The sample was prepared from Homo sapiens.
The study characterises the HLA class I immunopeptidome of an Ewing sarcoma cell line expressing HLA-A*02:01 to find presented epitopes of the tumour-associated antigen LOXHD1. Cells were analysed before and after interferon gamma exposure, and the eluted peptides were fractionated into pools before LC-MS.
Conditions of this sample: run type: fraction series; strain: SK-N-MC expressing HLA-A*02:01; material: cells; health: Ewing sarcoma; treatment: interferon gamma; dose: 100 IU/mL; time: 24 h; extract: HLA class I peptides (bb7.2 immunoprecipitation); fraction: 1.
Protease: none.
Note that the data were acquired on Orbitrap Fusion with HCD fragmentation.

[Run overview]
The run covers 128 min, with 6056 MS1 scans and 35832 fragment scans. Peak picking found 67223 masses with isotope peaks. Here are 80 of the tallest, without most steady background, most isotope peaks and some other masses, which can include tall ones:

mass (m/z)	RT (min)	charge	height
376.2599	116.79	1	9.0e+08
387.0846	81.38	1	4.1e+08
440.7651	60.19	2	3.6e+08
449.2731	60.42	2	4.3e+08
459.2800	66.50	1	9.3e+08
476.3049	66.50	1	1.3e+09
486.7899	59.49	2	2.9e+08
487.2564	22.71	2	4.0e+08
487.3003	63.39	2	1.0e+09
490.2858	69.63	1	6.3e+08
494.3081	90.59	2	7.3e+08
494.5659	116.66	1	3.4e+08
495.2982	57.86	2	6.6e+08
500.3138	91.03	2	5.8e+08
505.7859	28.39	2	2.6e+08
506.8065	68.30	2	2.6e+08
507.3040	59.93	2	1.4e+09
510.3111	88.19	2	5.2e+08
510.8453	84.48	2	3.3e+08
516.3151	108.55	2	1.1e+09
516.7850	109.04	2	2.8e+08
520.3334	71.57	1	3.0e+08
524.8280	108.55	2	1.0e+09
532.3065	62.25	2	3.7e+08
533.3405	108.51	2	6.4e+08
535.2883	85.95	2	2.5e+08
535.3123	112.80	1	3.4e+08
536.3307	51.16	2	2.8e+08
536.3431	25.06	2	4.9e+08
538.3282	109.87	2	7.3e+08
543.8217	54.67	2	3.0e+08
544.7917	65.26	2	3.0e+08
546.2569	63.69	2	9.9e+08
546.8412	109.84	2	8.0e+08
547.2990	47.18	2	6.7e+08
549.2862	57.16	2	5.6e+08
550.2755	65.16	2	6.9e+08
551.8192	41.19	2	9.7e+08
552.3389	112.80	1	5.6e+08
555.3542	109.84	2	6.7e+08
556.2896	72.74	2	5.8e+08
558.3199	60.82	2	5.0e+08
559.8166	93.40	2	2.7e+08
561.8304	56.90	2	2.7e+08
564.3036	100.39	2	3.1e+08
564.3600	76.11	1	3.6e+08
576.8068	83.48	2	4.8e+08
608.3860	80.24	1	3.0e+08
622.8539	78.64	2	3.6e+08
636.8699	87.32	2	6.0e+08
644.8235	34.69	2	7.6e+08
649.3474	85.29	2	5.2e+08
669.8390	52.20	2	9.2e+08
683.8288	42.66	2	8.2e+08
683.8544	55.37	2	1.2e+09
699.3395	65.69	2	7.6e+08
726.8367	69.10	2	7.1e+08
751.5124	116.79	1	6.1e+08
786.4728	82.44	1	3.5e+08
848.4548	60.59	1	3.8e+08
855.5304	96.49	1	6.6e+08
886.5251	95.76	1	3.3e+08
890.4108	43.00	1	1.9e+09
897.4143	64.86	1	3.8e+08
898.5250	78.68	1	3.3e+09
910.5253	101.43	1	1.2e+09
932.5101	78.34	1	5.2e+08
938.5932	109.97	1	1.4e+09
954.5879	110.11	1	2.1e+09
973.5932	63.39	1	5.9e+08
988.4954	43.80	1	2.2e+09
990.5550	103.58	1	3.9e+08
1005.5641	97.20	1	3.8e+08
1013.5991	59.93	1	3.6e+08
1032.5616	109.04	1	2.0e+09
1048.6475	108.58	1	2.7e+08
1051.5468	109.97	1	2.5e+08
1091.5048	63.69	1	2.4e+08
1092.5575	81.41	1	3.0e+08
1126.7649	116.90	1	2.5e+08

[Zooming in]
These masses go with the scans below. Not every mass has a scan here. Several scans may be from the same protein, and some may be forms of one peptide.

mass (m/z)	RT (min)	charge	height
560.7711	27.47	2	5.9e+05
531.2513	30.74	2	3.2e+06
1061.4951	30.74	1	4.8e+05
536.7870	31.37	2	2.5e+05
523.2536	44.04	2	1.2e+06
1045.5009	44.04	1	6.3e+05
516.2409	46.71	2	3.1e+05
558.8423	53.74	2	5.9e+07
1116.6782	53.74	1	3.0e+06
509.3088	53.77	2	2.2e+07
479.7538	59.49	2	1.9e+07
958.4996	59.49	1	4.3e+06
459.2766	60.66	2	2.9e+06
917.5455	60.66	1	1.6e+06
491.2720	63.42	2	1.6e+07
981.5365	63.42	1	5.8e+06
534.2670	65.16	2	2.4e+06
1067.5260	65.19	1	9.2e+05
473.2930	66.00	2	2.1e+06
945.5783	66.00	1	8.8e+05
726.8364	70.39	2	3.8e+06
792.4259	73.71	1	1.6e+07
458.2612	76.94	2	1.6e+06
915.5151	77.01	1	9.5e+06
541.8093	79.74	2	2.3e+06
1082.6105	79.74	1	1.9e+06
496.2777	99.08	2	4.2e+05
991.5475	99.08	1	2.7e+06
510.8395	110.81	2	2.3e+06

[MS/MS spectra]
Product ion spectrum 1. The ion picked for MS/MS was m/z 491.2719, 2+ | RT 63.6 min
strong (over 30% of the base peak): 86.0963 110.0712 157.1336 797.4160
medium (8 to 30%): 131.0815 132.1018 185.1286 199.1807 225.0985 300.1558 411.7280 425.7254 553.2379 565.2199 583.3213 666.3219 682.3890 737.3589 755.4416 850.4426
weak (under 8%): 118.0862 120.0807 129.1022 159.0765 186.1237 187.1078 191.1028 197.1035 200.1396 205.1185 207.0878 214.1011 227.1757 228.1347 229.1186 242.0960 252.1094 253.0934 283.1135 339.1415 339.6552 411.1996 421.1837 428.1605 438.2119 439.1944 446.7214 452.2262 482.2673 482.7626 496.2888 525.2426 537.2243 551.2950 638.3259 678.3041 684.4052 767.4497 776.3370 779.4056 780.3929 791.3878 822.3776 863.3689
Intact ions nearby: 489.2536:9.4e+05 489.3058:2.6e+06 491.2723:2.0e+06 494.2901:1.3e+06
Marked peaks: imm(L/I) = 86.0963 | imm(H) = 110.0712 | y1 = 132.1018 | a2 = 157.1336 | b2 = 185.1286 | int. VS = 187.1078 | int. SH-CO = 197.1035 | int. NL-CO = 200.1396 | int. SH-H2O = 207.0878 | int. SH = 225.0985 | y2-H2O = 227.1757 | int. NL = 228.1347 | int. LD = 229.1186 | int. HN = 252.1094 | b3 = 300.1558 | int. SHN = 339.1415 | b8²⁺ = 425.7254 | int. VSHN = 438.2119 | int. DVSH = 439.1944 | int. SHNL = 452.2262 | prec-H2O²⁺ = 482.2673 | prec-NH3²⁺ = 482.7626 | y4 = 496.2888 | y5 = 583.3213 | y6 = 682.3890 | b7 = 737.3589 | y7-H2O = 779.4056 | y7-NH3 = 780.3929 | y7 = 797.4160 | b8 = 850.4426
Top hit: ALDVSHNLL
Confidence: 0.99
From: Polycystin-1 (PKD1, P98161)

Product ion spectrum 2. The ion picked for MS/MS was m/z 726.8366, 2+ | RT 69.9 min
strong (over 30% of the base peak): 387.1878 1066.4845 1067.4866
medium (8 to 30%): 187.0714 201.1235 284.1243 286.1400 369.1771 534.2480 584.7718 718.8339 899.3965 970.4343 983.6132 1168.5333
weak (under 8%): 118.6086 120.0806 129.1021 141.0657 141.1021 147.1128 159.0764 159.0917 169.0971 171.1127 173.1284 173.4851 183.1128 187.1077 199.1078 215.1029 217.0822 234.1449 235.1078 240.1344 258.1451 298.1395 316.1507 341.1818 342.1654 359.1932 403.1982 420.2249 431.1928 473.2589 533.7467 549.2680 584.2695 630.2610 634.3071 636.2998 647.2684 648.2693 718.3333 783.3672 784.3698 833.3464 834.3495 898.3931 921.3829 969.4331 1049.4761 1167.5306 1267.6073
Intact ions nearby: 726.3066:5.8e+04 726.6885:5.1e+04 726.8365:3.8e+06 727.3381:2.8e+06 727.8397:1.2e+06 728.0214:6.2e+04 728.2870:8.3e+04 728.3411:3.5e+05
Marked peaks: none
Top hit: unassigned

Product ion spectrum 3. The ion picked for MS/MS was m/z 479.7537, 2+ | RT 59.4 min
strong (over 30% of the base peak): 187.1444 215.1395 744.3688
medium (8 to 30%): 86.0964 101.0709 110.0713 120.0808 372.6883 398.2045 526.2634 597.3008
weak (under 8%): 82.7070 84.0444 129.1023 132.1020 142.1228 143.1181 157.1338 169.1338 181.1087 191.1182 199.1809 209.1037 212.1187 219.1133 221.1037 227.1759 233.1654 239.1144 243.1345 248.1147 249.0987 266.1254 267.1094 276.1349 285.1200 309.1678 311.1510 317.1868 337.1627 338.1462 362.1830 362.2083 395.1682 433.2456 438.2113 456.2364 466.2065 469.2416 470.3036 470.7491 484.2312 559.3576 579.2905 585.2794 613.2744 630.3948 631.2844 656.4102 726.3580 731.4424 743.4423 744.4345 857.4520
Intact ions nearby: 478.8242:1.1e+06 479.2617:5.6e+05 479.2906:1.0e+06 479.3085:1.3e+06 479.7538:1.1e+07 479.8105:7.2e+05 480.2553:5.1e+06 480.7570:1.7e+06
Marked peaks: imm(E-H2O) = 84.0444 | imm(L/I) = 86.0964 | imm(H) = 110.0713 | imm(F) = 120.0808 | y1 = 132.1020 | int. AH-CO = 181.1087 | a2 = 187.1444 | int. FA-CO = 191.1182 | int. AH = 209.1037 | b2 = 215.1395 | int. FA = 219.1133 | int. HE-CO = 239.1144 | y2-H2O = 243.1345 | int. HE-H2O = 249.0987 | int. GAH = 266.1254 | int. HE = 267.1094 | int. FAG = 276.1349 | int. AGAH = 337.1627 | int. AHE = 338.1462 | b3 = 362.2083 | y7²⁺ = 372.6883 | int. GAHE = 395.1682 | y3 = 398.2045 | b4 = 433.2456 | y4 = 469.2416 | prec-H2O²⁺ = 470.7491 | y5 = 526.2634 | y6-H2O = 579.2905 | y6 = 597.3008 | y7-H2O = 726.3580 | y7 = 744.3688 | y8 = 857.4520
Top hit: TLFAGAHEL
Confidence: 0.99
From: Mitogen-activated protein kinase 6 (MAPK6, Q16659)

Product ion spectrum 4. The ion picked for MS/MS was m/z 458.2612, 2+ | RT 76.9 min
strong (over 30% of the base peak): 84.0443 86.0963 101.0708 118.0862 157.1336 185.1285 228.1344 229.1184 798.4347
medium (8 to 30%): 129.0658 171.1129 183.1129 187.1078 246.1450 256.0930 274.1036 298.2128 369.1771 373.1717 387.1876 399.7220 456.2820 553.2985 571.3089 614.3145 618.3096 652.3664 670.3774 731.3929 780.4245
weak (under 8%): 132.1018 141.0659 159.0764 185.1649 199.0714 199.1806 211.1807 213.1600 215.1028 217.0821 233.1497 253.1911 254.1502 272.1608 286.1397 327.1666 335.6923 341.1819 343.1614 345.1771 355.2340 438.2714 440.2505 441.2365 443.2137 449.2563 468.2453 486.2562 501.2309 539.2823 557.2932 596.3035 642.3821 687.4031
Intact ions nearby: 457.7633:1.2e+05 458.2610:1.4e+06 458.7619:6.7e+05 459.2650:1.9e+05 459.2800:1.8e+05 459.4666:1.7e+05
Marked peaks: imm(Q-NH3) = 84.0443 | imm(L/I) = 86.0963 | imm(Q) = 101.0708 | y1 = 118.0862 | int. GT-H2O = 141.0659 | a2 = 157.1336 | int. GT = 159.0764 | int. LG = 171.1129 | b2 = 185.1285 | int. DV-CO = 187.1078 | int. TD-H2O = 199.0714 | int. DV = 215.1028 | int. TD = 217.0821 | y2-H2O = 228.1344 | y2-NH3 = 229.1184 | y2 = 246.1450 | int. LGT-H2O = 254.1502 | int. GTD-H2O = 256.0930 | int. LGT = 272.1608 | int. GTD = 274.1036 | b3 = 298.2128 | int. DVQ = 343.1614 | b4 = 355.2340 | int. GTDV = 373.1717 | int. LGTD = 387.1876 | b5-H2O = 438.2714 | y4-NH3 = 443.2137 | prec-H2O²⁺ = 449.2563 | b5 = 456.2820 | b6-H2O = 553.2985 | b6 = 571.3089 | y6 = 618.3096 | a7 = 642.3821 | b7-H2O = 652.3664 | b7 = 670.3774 | y7 = 731.3929 | b8-H2O = 780.4245 | b8 = 798.4347
Top hit: ALLGTDVQV
Confidence: 0.99
From: Polycystin-1 (PKD1, P98161)

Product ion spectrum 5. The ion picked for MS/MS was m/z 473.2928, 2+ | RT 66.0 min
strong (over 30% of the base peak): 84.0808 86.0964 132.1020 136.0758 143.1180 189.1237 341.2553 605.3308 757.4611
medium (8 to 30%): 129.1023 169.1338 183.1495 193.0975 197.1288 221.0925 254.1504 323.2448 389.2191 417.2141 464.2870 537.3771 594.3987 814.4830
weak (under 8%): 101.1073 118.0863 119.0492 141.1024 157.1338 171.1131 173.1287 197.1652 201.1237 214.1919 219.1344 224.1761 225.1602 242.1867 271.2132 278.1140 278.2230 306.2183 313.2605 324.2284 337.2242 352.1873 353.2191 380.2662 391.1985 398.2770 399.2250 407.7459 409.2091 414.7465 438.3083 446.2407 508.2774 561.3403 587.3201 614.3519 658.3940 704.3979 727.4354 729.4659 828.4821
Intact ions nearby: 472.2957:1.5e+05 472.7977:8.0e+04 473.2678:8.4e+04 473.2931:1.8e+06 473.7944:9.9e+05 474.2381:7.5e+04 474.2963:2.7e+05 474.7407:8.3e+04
Marked peaks: imm(K-NH3) = 84.0808 | imm(L/I) = 86.0964 | a1 = 101.1073 | y1 = 132.1020 | imm(Y) = 136.0758 | int. VP-CO = 169.1338 | y2-H2O = 171.1131 | y2 = 189.1237 | int. GY-CO = 193.0975 | int. VP = 197.1288 | a2 = 214.1919 | int. GY = 221.0925 | b2-H2O = 224.1761 | b2-NH3 = 225.1602 | b2 = 242.1867 | int. PVG = 254.1504 | int. GYG = 278.1140 | a3 = 313.2605 | b3-H2O = 323.2448 | b3-NH3 = 324.2284 | b3 = 341.2553 | y3 = 352.1873 | int. VPVG = 353.2191 | y4-H2O = 391.1985 | b8²⁺ = 407.7459 | y4 = 409.2091 | int. PVGY = 417.2141 | b4 = 438.3083 | prec-H2O²⁺ = 464.2870 | y5 = 508.2774 | b5 = 537.3771 | b6 = 594.3987 | y6 = 605.3308 | y7 = 704.3979 | a7 = 729.4659 | b7 = 757.4611 | b8 = 814.4830
Top hit: KLVPVGYGI
Confidence: 0.99
From: Elongation factor 1-delta (EEF1D, P29692) (or a close relative)

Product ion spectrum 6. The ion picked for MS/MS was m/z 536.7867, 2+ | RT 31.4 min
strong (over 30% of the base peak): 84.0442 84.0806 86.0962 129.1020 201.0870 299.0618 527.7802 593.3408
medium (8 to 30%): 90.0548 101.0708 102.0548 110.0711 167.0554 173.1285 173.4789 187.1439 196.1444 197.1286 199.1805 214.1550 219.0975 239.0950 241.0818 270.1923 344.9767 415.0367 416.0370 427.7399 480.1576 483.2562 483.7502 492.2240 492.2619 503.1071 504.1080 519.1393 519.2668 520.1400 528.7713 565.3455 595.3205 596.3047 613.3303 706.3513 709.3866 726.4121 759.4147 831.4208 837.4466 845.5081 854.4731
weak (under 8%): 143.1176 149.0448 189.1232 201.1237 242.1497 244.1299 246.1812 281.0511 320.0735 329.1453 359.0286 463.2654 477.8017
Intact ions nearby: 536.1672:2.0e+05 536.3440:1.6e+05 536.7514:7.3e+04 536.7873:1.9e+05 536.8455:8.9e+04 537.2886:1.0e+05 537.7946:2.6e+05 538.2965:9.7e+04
Marked peaks: imm(E-H2O) = 84.0442 | imm(K-NH3) = 84.0806 | imm(L/I) = 86.0962 | y1 = 90.0548 | a1 = 101.0708 | imm(E) = 102.0548 | y2-H2O = 201.0870 | a2 = 214.1550 | y2 = 219.0975 | b2 = 242.1497 | y3-H2O = 329.1453 | b7²⁺ = 427.7399 | b8-H2O²⁺ = 483.2562 | b8-NH3²⁺ = 483.7502 | b8²⁺ = 492.2619 | prec-H2O²⁺ = 527.7802 | b5-H2O = 595.3205 | b5-NH3 = 596.3047 | b5 = 613.3303 | b6-NH3 = 709.3866 | b6 = 726.4121 | y7 = 831.4208 | b7-NH3 = 837.4466 | b7 = 854.4731
Top hit: QLKQDLQEA
Confidence: 0.99
From: Merlin (NF2, P35240)

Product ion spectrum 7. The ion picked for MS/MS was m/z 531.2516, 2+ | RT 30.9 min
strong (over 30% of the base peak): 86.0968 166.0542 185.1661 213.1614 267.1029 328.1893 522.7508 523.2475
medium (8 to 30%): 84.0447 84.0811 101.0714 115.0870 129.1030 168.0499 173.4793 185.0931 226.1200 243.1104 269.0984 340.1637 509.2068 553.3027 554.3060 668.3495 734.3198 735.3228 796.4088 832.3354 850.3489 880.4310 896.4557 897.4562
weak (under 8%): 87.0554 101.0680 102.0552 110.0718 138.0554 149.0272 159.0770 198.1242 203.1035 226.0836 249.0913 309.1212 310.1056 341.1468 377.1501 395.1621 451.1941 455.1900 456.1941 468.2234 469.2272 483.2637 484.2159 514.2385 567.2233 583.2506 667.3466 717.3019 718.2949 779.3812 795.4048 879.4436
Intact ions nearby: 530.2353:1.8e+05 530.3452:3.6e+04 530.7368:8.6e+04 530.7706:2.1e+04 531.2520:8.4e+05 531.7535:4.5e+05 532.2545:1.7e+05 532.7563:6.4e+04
Marked peaks: imm(Q-NH3) = 84.0447 | imm(L/I) = 86.0968 | imm(N) = 87.0554 | imm(Q) = 101.0714 | y1-CH4SO = 102.0552 | y1 = 166.0542 | a2 = 185.1661 | int. PQ-CO = 198.1242 | y2-CH4SO = 203.1035 | b2 = 213.1614 | int. PQ = 226.1200 | int. QN = 243.1104 | y2-H2O = 249.0913 | y2 = 267.1029 | b3 = 328.1893 | int. PQN = 340.1637 | int. DPQ = 341.1468 | y3-H2O = 377.1501 | y3 = 395.1621 | int. DPQN = 455.1900 | int. PQNQ = 468.2234 | y4 = 509.2068 | b5 = 553.3027 | b6 = 667.3466 | y6 = 734.3198 | b7 = 795.4048 | b8 = 896.4557
Top hit: IVDPQNQTM[+15.9949]
Confidence: 0.99
From: PRELI domain-containing protein 1, mitochondrial (PRELID1, Q9Y255)

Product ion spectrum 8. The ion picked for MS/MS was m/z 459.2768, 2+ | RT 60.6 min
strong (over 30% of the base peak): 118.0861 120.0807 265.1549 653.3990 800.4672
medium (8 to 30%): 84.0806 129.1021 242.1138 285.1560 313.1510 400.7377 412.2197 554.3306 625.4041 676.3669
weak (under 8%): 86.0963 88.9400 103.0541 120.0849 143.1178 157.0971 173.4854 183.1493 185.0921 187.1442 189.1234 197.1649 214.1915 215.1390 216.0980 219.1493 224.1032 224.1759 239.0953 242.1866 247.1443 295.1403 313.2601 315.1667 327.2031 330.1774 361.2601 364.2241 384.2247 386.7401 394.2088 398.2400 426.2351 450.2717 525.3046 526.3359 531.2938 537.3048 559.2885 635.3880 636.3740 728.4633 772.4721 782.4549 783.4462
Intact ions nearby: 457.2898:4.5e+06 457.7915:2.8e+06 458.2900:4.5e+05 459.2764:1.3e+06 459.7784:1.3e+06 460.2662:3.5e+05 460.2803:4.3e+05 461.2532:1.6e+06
Marked peaks: imm(K-NH3) = 84.0806 | imm(L/I) = 86.0963 | y1 = 118.0861 | imm(F) = 120.0807 | int. PS-CO = 157.0971 | int. PS = 185.0921 | a2 = 214.1915 | int. SGA = 216.0980 | int. PSG-H2O = 224.1032 | b2-H2O = 224.1759 | int. PSG = 242.1138 | b2 = 242.1866 | y2-H2O = 247.1443 | y2 = 265.1549 | int. PSGA = 313.1510 | int. SGAV = 315.1667 | b7²⁺ = 327.2031 | y3 = 364.2241 | b8²⁺ = 400.7377 | int. PSGAV = 412.2197 | prec-H2O²⁺ = 450.2717 | a6 = 526.3359 | b6-NH3 = 537.3048 | b6 = 554.3306 | int. PSGAVF = 559.2885 | a7 = 625.4041 | b7-H2O = 635.3880 | b7-NH3 = 636.3740 | b7 = 653.3990 | y7 = 676.3669 | a8 = 772.4721 | b8-H2O = 782.4549 | b8-NH3 = 783.4462 | b8 = 800.4672
Top hit: KLPSGAVFV
Confidence: 0.98
From: N-acetylgalactosamine kinase (GALK2, Q01415)

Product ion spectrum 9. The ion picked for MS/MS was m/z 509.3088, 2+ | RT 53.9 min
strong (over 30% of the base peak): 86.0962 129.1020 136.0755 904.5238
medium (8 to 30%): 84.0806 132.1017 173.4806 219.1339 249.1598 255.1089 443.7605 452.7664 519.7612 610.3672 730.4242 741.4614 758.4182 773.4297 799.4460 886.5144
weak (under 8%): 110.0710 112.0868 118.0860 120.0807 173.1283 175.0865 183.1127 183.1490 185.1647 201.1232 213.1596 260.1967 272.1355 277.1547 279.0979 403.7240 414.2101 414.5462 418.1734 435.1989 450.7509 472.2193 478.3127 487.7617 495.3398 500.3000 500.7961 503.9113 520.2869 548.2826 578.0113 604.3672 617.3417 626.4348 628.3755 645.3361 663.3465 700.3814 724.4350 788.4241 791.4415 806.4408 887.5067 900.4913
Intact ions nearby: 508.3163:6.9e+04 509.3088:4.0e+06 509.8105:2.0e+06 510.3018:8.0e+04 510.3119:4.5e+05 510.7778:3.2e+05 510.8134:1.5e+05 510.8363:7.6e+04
Marked peaks: imm(K-NH3) = 84.0806 | imm(L/I) = 86.0962 | imm(R-NH3) = 112.0868 | y1 = 132.1017 | imm(Y) = 136.0755 | a2 = 249.1598 | y2 = 260.1967 | int. DR = 272.1355 | b2 = 277.1547 | int. YD = 279.0979 | int. YDR = 435.1989 | b7²⁺ = 443.7605 | y7²⁺ = 452.7664 | int. RPLK = 495.3398 | prec-H2O²⁺ = 500.3000 | prec-NH3²⁺ = 500.7961 | a4 = 520.2869 | b4 = 548.2826 | a5 = 617.3417 | y5 = 626.4348 | b5 = 645.3361 | y6-NH3 = 724.4350 | a6 = 730.4242 | y6 = 741.4614 | b6 = 758.4182 | b7 = 886.5144 | y7-NH3 = 887.5067 | y7 = 904.5238
Top hit: LYDRPLKI
Confidence: 0.95
From: RNA-binding protein 15 (RBM15, Q96T37)

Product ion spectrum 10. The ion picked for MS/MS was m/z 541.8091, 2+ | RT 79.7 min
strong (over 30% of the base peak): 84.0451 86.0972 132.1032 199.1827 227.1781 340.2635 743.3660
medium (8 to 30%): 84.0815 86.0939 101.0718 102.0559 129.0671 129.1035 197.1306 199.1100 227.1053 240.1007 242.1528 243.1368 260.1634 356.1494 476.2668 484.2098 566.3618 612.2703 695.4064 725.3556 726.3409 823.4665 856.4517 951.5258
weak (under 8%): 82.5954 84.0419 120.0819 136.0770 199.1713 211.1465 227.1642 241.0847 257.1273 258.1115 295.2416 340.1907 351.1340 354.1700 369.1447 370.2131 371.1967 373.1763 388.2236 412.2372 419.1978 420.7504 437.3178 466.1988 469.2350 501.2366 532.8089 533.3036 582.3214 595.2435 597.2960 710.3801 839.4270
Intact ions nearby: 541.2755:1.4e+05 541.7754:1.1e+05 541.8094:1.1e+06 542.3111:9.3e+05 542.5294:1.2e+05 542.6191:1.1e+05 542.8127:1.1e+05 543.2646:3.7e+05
Marked peaks: imm(E-H2O) = 84.0451 | imm(L/I) = 86.0972 | imm(Q) = 101.0718 | imm(E) = 102.0559 | y1 = 132.1032 | int. PE-CO = 199.1100 | a2 = 199.1827 | int. LP = 211.1465 | int. PE = 227.1053 | b2 = 227.1781 | int. EQ-H2O = 240.1007 | y2-H2O = 242.1528 | y2-NH3 = 243.1368 | int. QQ = 257.1273 | int. EQ = 258.1115 | y2 = 260.1634 | int. LPE = 340.1907 | b3 = 340.2635 | int. PEE = 356.1494 | y3-H2O = 370.2131 | y3-NH3 = 371.1967 | y3 = 388.2236 | b4 = 437.3178 | int. LPEE = 469.2350 | int. PEEQ = 484.2098 | prec-H2O²⁺ = 532.8089 | prec-NH3²⁺ = 533.3036 | b5 = 566.3618 | int. PEEQQ = 612.2703 | b6 = 695.4064 | y6-H2O = 725.3556 | y6-NH3 = 726.3409 | y6 = 743.3660 | b7 = 823.4665 | y7-NH3 = 839.4270 | y7 = 856.4517 | b8 = 951.5258
Top hit: ILLPEEQQL
Confidence: 0.99
From: tRNA wybutosine-synthesizing protein 4 (LCMT2, O60294)

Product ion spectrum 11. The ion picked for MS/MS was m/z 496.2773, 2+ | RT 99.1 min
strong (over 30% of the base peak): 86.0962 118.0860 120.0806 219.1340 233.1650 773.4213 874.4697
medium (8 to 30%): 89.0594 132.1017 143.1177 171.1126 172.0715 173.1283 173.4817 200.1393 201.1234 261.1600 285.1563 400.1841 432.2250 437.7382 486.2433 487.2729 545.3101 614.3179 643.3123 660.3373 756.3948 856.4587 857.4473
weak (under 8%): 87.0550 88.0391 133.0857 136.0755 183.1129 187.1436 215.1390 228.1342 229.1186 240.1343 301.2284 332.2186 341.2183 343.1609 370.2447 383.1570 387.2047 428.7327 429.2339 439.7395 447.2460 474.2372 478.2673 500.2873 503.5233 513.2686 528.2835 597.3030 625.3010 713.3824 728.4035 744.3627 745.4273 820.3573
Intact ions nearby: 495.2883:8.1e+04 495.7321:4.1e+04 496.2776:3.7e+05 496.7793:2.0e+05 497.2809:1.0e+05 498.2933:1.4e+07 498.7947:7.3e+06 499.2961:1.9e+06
Marked peaks: imm(L/I) = 86.0962 | imm(N) = 87.0550 | imm(D) = 88.0391 | y1 = 118.0860 | imm(F) = 120.0806 | int. LG-CO = 143.1177 | int. LG = 171.1126 | int. GN = 172.0715 | int. IT-CO = 187.1436 | int. NL-CO = 200.1393 | y2-H2O = 201.1234 | int. IT = 215.1390 | y2 = 219.1340 | int. NL = 228.1342 | int. LD = 229.1186 | a2 = 233.1650 | b2 = 261.1600 | int. LGN = 285.1563 | y3 = 332.2186 | int. NLD = 343.1609 | int. GNLD = 400.1841 | y4-H2O = 429.2339 | b4 = 432.2250 | y4 = 447.2460 | prec-H2O²⁺ = 487.2729 | b5-NH3 = 528.2835 | b5 = 545.3101 | b6-NH3 = 643.3123 | b6 = 660.3373 | y7-H2O = 713.3824 | a7 = 745.4273 | b7-NH3 = 756.3948 | b7 = 773.4213 | b8-H2O = 856.4587 | b8-NH3 = 857.4473 | b8 = 874.4697
Top hit: FLGNLDITV
Confidence: 0.99
From: RNA-binding protein 15 (RBM15, Q96T37)

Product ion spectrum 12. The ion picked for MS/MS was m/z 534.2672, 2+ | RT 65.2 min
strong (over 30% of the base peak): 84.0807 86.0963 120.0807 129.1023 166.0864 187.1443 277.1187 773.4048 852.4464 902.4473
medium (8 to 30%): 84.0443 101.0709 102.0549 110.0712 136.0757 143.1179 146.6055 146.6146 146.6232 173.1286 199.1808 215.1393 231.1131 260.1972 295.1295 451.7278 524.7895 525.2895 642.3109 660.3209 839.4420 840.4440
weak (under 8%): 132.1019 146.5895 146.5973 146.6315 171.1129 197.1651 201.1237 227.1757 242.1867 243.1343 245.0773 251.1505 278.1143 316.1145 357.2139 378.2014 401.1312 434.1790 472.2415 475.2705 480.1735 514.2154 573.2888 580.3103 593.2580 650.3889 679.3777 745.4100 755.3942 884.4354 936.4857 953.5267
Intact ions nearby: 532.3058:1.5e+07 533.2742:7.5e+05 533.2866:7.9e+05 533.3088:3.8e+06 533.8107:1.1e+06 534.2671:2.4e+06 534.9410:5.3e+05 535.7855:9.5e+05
Marked peaks: imm(E-H2O) = 84.0443 | imm(K-NH3) = 84.0807 | imm(L/I) = 86.0963 | imm(E) = 102.0549 | imm(F) = 120.0807 | y1 = 166.0864 | int. SL-CO = 173.1286 | int. SL = 201.1237 | int. LE-CO = 215.1393 | b2 = 242.1867 | int. LE = 243.1343 | y2-H2O = 277.1187 | y2 = 295.1295 | b3 = 357.2139 | b7-H2O²⁺ = 378.2014 | b8²⁺ = 451.7278 | b4 = 472.2415 | b5 = 573.2888 | b6-H2O = 642.3109 | b6 = 660.3209 | a7 = 745.4100 | b7-H2O = 755.3942 | b7 = 773.4048 | b8-H2O = 884.4354 | b8 = 902.4473
Top hit: KLDDTSLEF
Confidence: 0.99
From: F-box/LRR-repeat protein 4 (FBXL4, Q9UKA2)

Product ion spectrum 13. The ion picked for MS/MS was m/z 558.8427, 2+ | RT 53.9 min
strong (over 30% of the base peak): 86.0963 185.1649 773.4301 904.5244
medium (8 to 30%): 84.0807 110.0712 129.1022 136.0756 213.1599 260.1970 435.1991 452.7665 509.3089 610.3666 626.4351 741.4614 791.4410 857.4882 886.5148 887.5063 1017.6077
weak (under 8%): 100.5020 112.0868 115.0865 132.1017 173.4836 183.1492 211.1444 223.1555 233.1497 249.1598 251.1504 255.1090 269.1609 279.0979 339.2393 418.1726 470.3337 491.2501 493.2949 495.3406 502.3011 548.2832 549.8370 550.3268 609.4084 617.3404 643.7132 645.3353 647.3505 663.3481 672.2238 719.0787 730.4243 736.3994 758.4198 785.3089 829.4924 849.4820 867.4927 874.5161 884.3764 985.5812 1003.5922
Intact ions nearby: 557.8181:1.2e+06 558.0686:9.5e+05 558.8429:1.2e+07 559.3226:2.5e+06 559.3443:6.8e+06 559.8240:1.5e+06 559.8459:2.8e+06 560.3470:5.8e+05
Against scan 9, this peptide measures about 99.07 Da heavier. Shared peaks include that scan's y1, y2, y5, y6, y7 and y7²⁺. Shifted by that mass, divided by the ion's charge: that scan's b4 to 647.3505 (b5 here), b6 to 857.4882 (b7 here), b7 to 985.5812 (b8 here), b7²⁺ to 493.2949 (b8²⁺ here).
Marked peaks: imm(K-NH3) = 84.0807 | imm(L/I) = 86.0963 | imm(R-NH3) = 112.0868 | y1 = 132.1017 | imm(Y) = 136.0756 | int. PL-CO = 183.1492 | a2 = 185.1649 | int. PL = 211.1444 | b2 = 213.1599 | y2 = 260.1970 | int. YD = 279.0979 | int. PLK = 339.2393 | int. YDR = 435.1991 | y7²⁺ = 452.7665 | y4 = 470.3337 | b4 = 491.2501 | b8²⁺ = 493.2949 | int. RPLK = 495.3406 | y8²⁺ = 509.3089 | int. LYDR = 548.2832 | prec-H2O²⁺ = 549.8370 | prec-NH3²⁺ = 550.3268 | y5-NH3 = 609.4084 | y5 = 626.4351 | b5 = 647.3505 | y6 = 741.4614 | a7 = 829.4924 | b7 = 857.4882 | y7-H2O = 886.5148 | y7-NH3 = 887.5063 | y7 = 904.5244 | b8 = 985.5812 | y8 = 1017.6077
Top hit: VLYDRPLKI
Confidence: 0.99
From: RNA-binding protein 15 (RBM15, Q96T37)

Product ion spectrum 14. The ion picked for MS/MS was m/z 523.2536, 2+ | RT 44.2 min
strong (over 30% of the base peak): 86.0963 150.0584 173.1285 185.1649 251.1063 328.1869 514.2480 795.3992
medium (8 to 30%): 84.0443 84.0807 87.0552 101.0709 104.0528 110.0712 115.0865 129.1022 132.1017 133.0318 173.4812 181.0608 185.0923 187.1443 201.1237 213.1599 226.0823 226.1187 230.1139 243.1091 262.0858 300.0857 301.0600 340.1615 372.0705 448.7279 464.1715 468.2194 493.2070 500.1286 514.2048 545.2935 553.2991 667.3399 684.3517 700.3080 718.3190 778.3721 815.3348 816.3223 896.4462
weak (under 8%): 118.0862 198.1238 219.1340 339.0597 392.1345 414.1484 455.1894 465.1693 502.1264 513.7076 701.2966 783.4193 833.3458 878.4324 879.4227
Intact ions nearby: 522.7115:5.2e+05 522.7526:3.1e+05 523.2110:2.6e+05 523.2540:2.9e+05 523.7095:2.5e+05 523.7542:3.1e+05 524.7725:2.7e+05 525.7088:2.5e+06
Relative to scan 7, the neutral mass is about 16.00 Da lighter. The peaks in common include scan 7's b2, b3, b5, b6, b7 and b8. Shifted by that mass: scan 7's y1 to 150.0584, y2 to 251.1063, y4 to 493.2070, y6 to 718.3190.
Marked peaks: imm(Q-NH3) = 84.0443 | imm(L/I) = 86.0963 | imm(N) = 87.0552 | imm(Q) = 101.0709 | imm(M) = 104.0528 | y1 = 150.0584 | a2 = 185.1649 | int. PQ-CO = 198.1238 | b2 = 213.1599 | int. PQ = 226.1187 | int. QT = 230.1139 | int. QN = 243.1091 | y2 = 251.1063 | b3 = 328.1869 | int. PQN = 340.1615 | int. DPQN = 455.1894 | int. PQNQ = 468.2194 | y4 = 493.2070 | prec-H2O²⁺ = 514.2480 | b5 = 553.2991 | b6 = 667.3399 | y6-H2O = 700.3080 | y6-NH3 = 701.2966 | y6 = 718.3190 | b7-NH3 = 778.3721 | b7 = 795.3992 | y7-H2O = 815.3348 | y7-NH3 = 816.3223 | y7 = 833.3458 | b8-H2O = 878.4324 | b8-NH3 = 879.4227 | b8 = 896.4462
Top hit: IVDPQNQTM
Confidence: 0.99
From: PRELI domain-containing protein 1, mitochondrial (PRELID1, Q9Y255)

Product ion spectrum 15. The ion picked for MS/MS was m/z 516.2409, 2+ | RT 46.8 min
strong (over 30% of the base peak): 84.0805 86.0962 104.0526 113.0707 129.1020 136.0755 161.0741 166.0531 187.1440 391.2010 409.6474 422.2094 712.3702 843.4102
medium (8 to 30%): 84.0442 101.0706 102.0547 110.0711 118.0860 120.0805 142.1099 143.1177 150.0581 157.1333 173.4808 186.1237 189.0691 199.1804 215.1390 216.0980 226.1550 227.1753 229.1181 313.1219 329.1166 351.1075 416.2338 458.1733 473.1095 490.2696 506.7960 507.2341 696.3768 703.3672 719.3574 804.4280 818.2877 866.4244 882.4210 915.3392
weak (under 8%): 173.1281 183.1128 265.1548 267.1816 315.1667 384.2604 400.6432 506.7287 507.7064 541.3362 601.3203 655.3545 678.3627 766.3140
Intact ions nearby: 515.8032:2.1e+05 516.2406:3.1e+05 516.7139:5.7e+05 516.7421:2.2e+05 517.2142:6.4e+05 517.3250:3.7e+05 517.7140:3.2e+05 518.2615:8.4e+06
Marked peaks: imm(K-NH3) = 84.0805 | y1-CH4SO = 102.0547 | imm(M) = 104.0526 | imm(Y) = 136.0755 | a2 = 161.0741 | y1 = 166.0531 | b2 = 189.0691 | y2 = 329.1166 | int. GKVV = 384.2604 | int. MGKV = 416.2338 | y7²⁺ = 422.2094 | prec-H2O²⁺ = 507.2341 | y5 = 655.3545 | b7 = 703.3672 | y6 = 712.3702 | y7 = 843.4102 | b8 = 866.4244
Top hit: GMMGKVVYM[+15.9949]
Confidence: 0.80
Alternatives: GMM[+15.9949]GKVVYM (0.15)
Too few site-determining ions to place the modification firmly.
From: F-box/LRR-repeat protein 18 (FBXL18, Q96ME1)
Likely interfering peptide: ILTNVVPKM[+15.9949] (2+), giving b2 = 227.1753 | y3 = 391.2010 | y4 = 490.2696 | b5 = 541.3362 | y7 = 804.4280

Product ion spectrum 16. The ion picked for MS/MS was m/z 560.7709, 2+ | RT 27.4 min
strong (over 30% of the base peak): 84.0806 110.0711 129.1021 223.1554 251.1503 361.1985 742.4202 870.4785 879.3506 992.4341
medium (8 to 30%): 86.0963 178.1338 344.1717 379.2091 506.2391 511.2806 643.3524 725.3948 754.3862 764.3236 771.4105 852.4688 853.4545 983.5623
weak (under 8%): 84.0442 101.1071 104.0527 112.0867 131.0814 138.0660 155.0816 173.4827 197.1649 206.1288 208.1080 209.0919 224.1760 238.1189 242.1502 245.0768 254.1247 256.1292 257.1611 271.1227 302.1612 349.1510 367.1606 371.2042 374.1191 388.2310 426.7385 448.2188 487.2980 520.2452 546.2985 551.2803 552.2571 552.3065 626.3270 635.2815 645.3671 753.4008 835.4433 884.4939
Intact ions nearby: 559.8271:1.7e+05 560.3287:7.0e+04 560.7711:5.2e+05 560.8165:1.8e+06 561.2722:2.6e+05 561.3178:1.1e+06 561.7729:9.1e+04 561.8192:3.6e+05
Marked peaks: imm(E-H2O) = 84.0442 | imm(K-NH3) = 84.0806 | imm(L/I) = 86.0963 | a1 = 101.1071 | imm(M) = 104.0527 | imm(R-NH3) = 112.0867 | b2-H2O = 224.1760 | y4 = 506.2391 | prec-NH3²⁺ = 552.2571 | y5 = 635.2815 | y6 = 764.3236 | y7 = 879.3506 | y8 = 992.4341
Top hit: KLDEEMREA
Confidence: 0.90
From: Chromatin-remodeling ATPase INO80 (INO80, Q9ULG1)

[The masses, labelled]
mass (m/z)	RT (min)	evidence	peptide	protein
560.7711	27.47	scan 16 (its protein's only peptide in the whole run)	KLDEEMREA	INO80 (rests on one peptide)
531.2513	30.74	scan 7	IVDPQNQTM[+15.9949]	PRELID1
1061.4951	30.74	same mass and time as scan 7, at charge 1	IVDPQNQTM[+15.9949]	PRELID1
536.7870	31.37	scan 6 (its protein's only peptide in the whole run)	QLKQDLQEA	NF2 (rests on one peptide)
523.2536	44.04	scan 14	IVDPQNQTM	PRELID1
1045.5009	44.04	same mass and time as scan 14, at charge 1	IVDPQNQTM	PRELID1
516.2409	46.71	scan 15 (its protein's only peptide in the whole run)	GMMGKVVYM[+15.9949] (site uncertain)	FBXL18 (rests on one peptide)
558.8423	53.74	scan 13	VLYDRPLKI	RBM15
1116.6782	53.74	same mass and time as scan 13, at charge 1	VLYDRPLKI	RBM15
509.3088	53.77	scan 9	LYDRPLKI	RBM15
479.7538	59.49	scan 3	TLFAGAHEL	MAPK6
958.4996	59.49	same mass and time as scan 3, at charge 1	TLFAGAHEL	MAPK6
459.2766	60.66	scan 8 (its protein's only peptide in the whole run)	KLPSGAVFV	GALK2 (rests on one peptide)
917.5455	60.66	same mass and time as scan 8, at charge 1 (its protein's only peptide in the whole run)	KLPSGAVFV	GALK2 (rests on one peptide)
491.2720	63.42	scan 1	ALDVSHNLL	PKD1
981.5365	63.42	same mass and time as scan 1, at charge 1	ALDVSHNLL	PKD1
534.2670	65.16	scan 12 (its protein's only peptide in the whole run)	KLDDTSLEF	FBXL4 (rests on one peptide)
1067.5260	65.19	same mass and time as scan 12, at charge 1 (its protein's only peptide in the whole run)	KLDDTSLEF	FBXL4 (rests on one peptide)
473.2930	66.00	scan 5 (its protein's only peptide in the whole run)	KLVPVGYGI	EEF1D (or a close relative) (rests on one peptide)
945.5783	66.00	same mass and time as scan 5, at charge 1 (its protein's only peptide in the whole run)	KLVPVGYGI	EEF1D (or a close relative) (rests on one peptide)
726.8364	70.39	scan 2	unlabelled	-
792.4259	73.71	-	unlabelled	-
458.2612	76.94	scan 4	ALLGTDVQV	PKD1
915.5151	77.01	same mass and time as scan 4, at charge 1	ALLGTDVQV	PKD1
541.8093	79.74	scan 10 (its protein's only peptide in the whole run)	ILLPEEQQL	LCMT2 (rests on one peptide)
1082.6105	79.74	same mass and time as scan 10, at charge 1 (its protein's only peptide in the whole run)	ILLPEEQQL	LCMT2 (rests on one peptide)
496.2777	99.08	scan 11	FLGNLDITV	RBM15
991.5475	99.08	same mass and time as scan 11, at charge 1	FLGNLDITV	RBM15
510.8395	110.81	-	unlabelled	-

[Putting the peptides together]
- Scans 1 and 4: 2 peptides of Polycystin-1 (PKD1, P98161). These scans cover residues 71-79 and 344-352 of its 4303 residues.
- Scans 9, 11 and 13: 3 peptides of RNA-binding protein 15 (RBM15, Q96T37). These scans cover residues 239-247 and 377-385 of its 977 residues.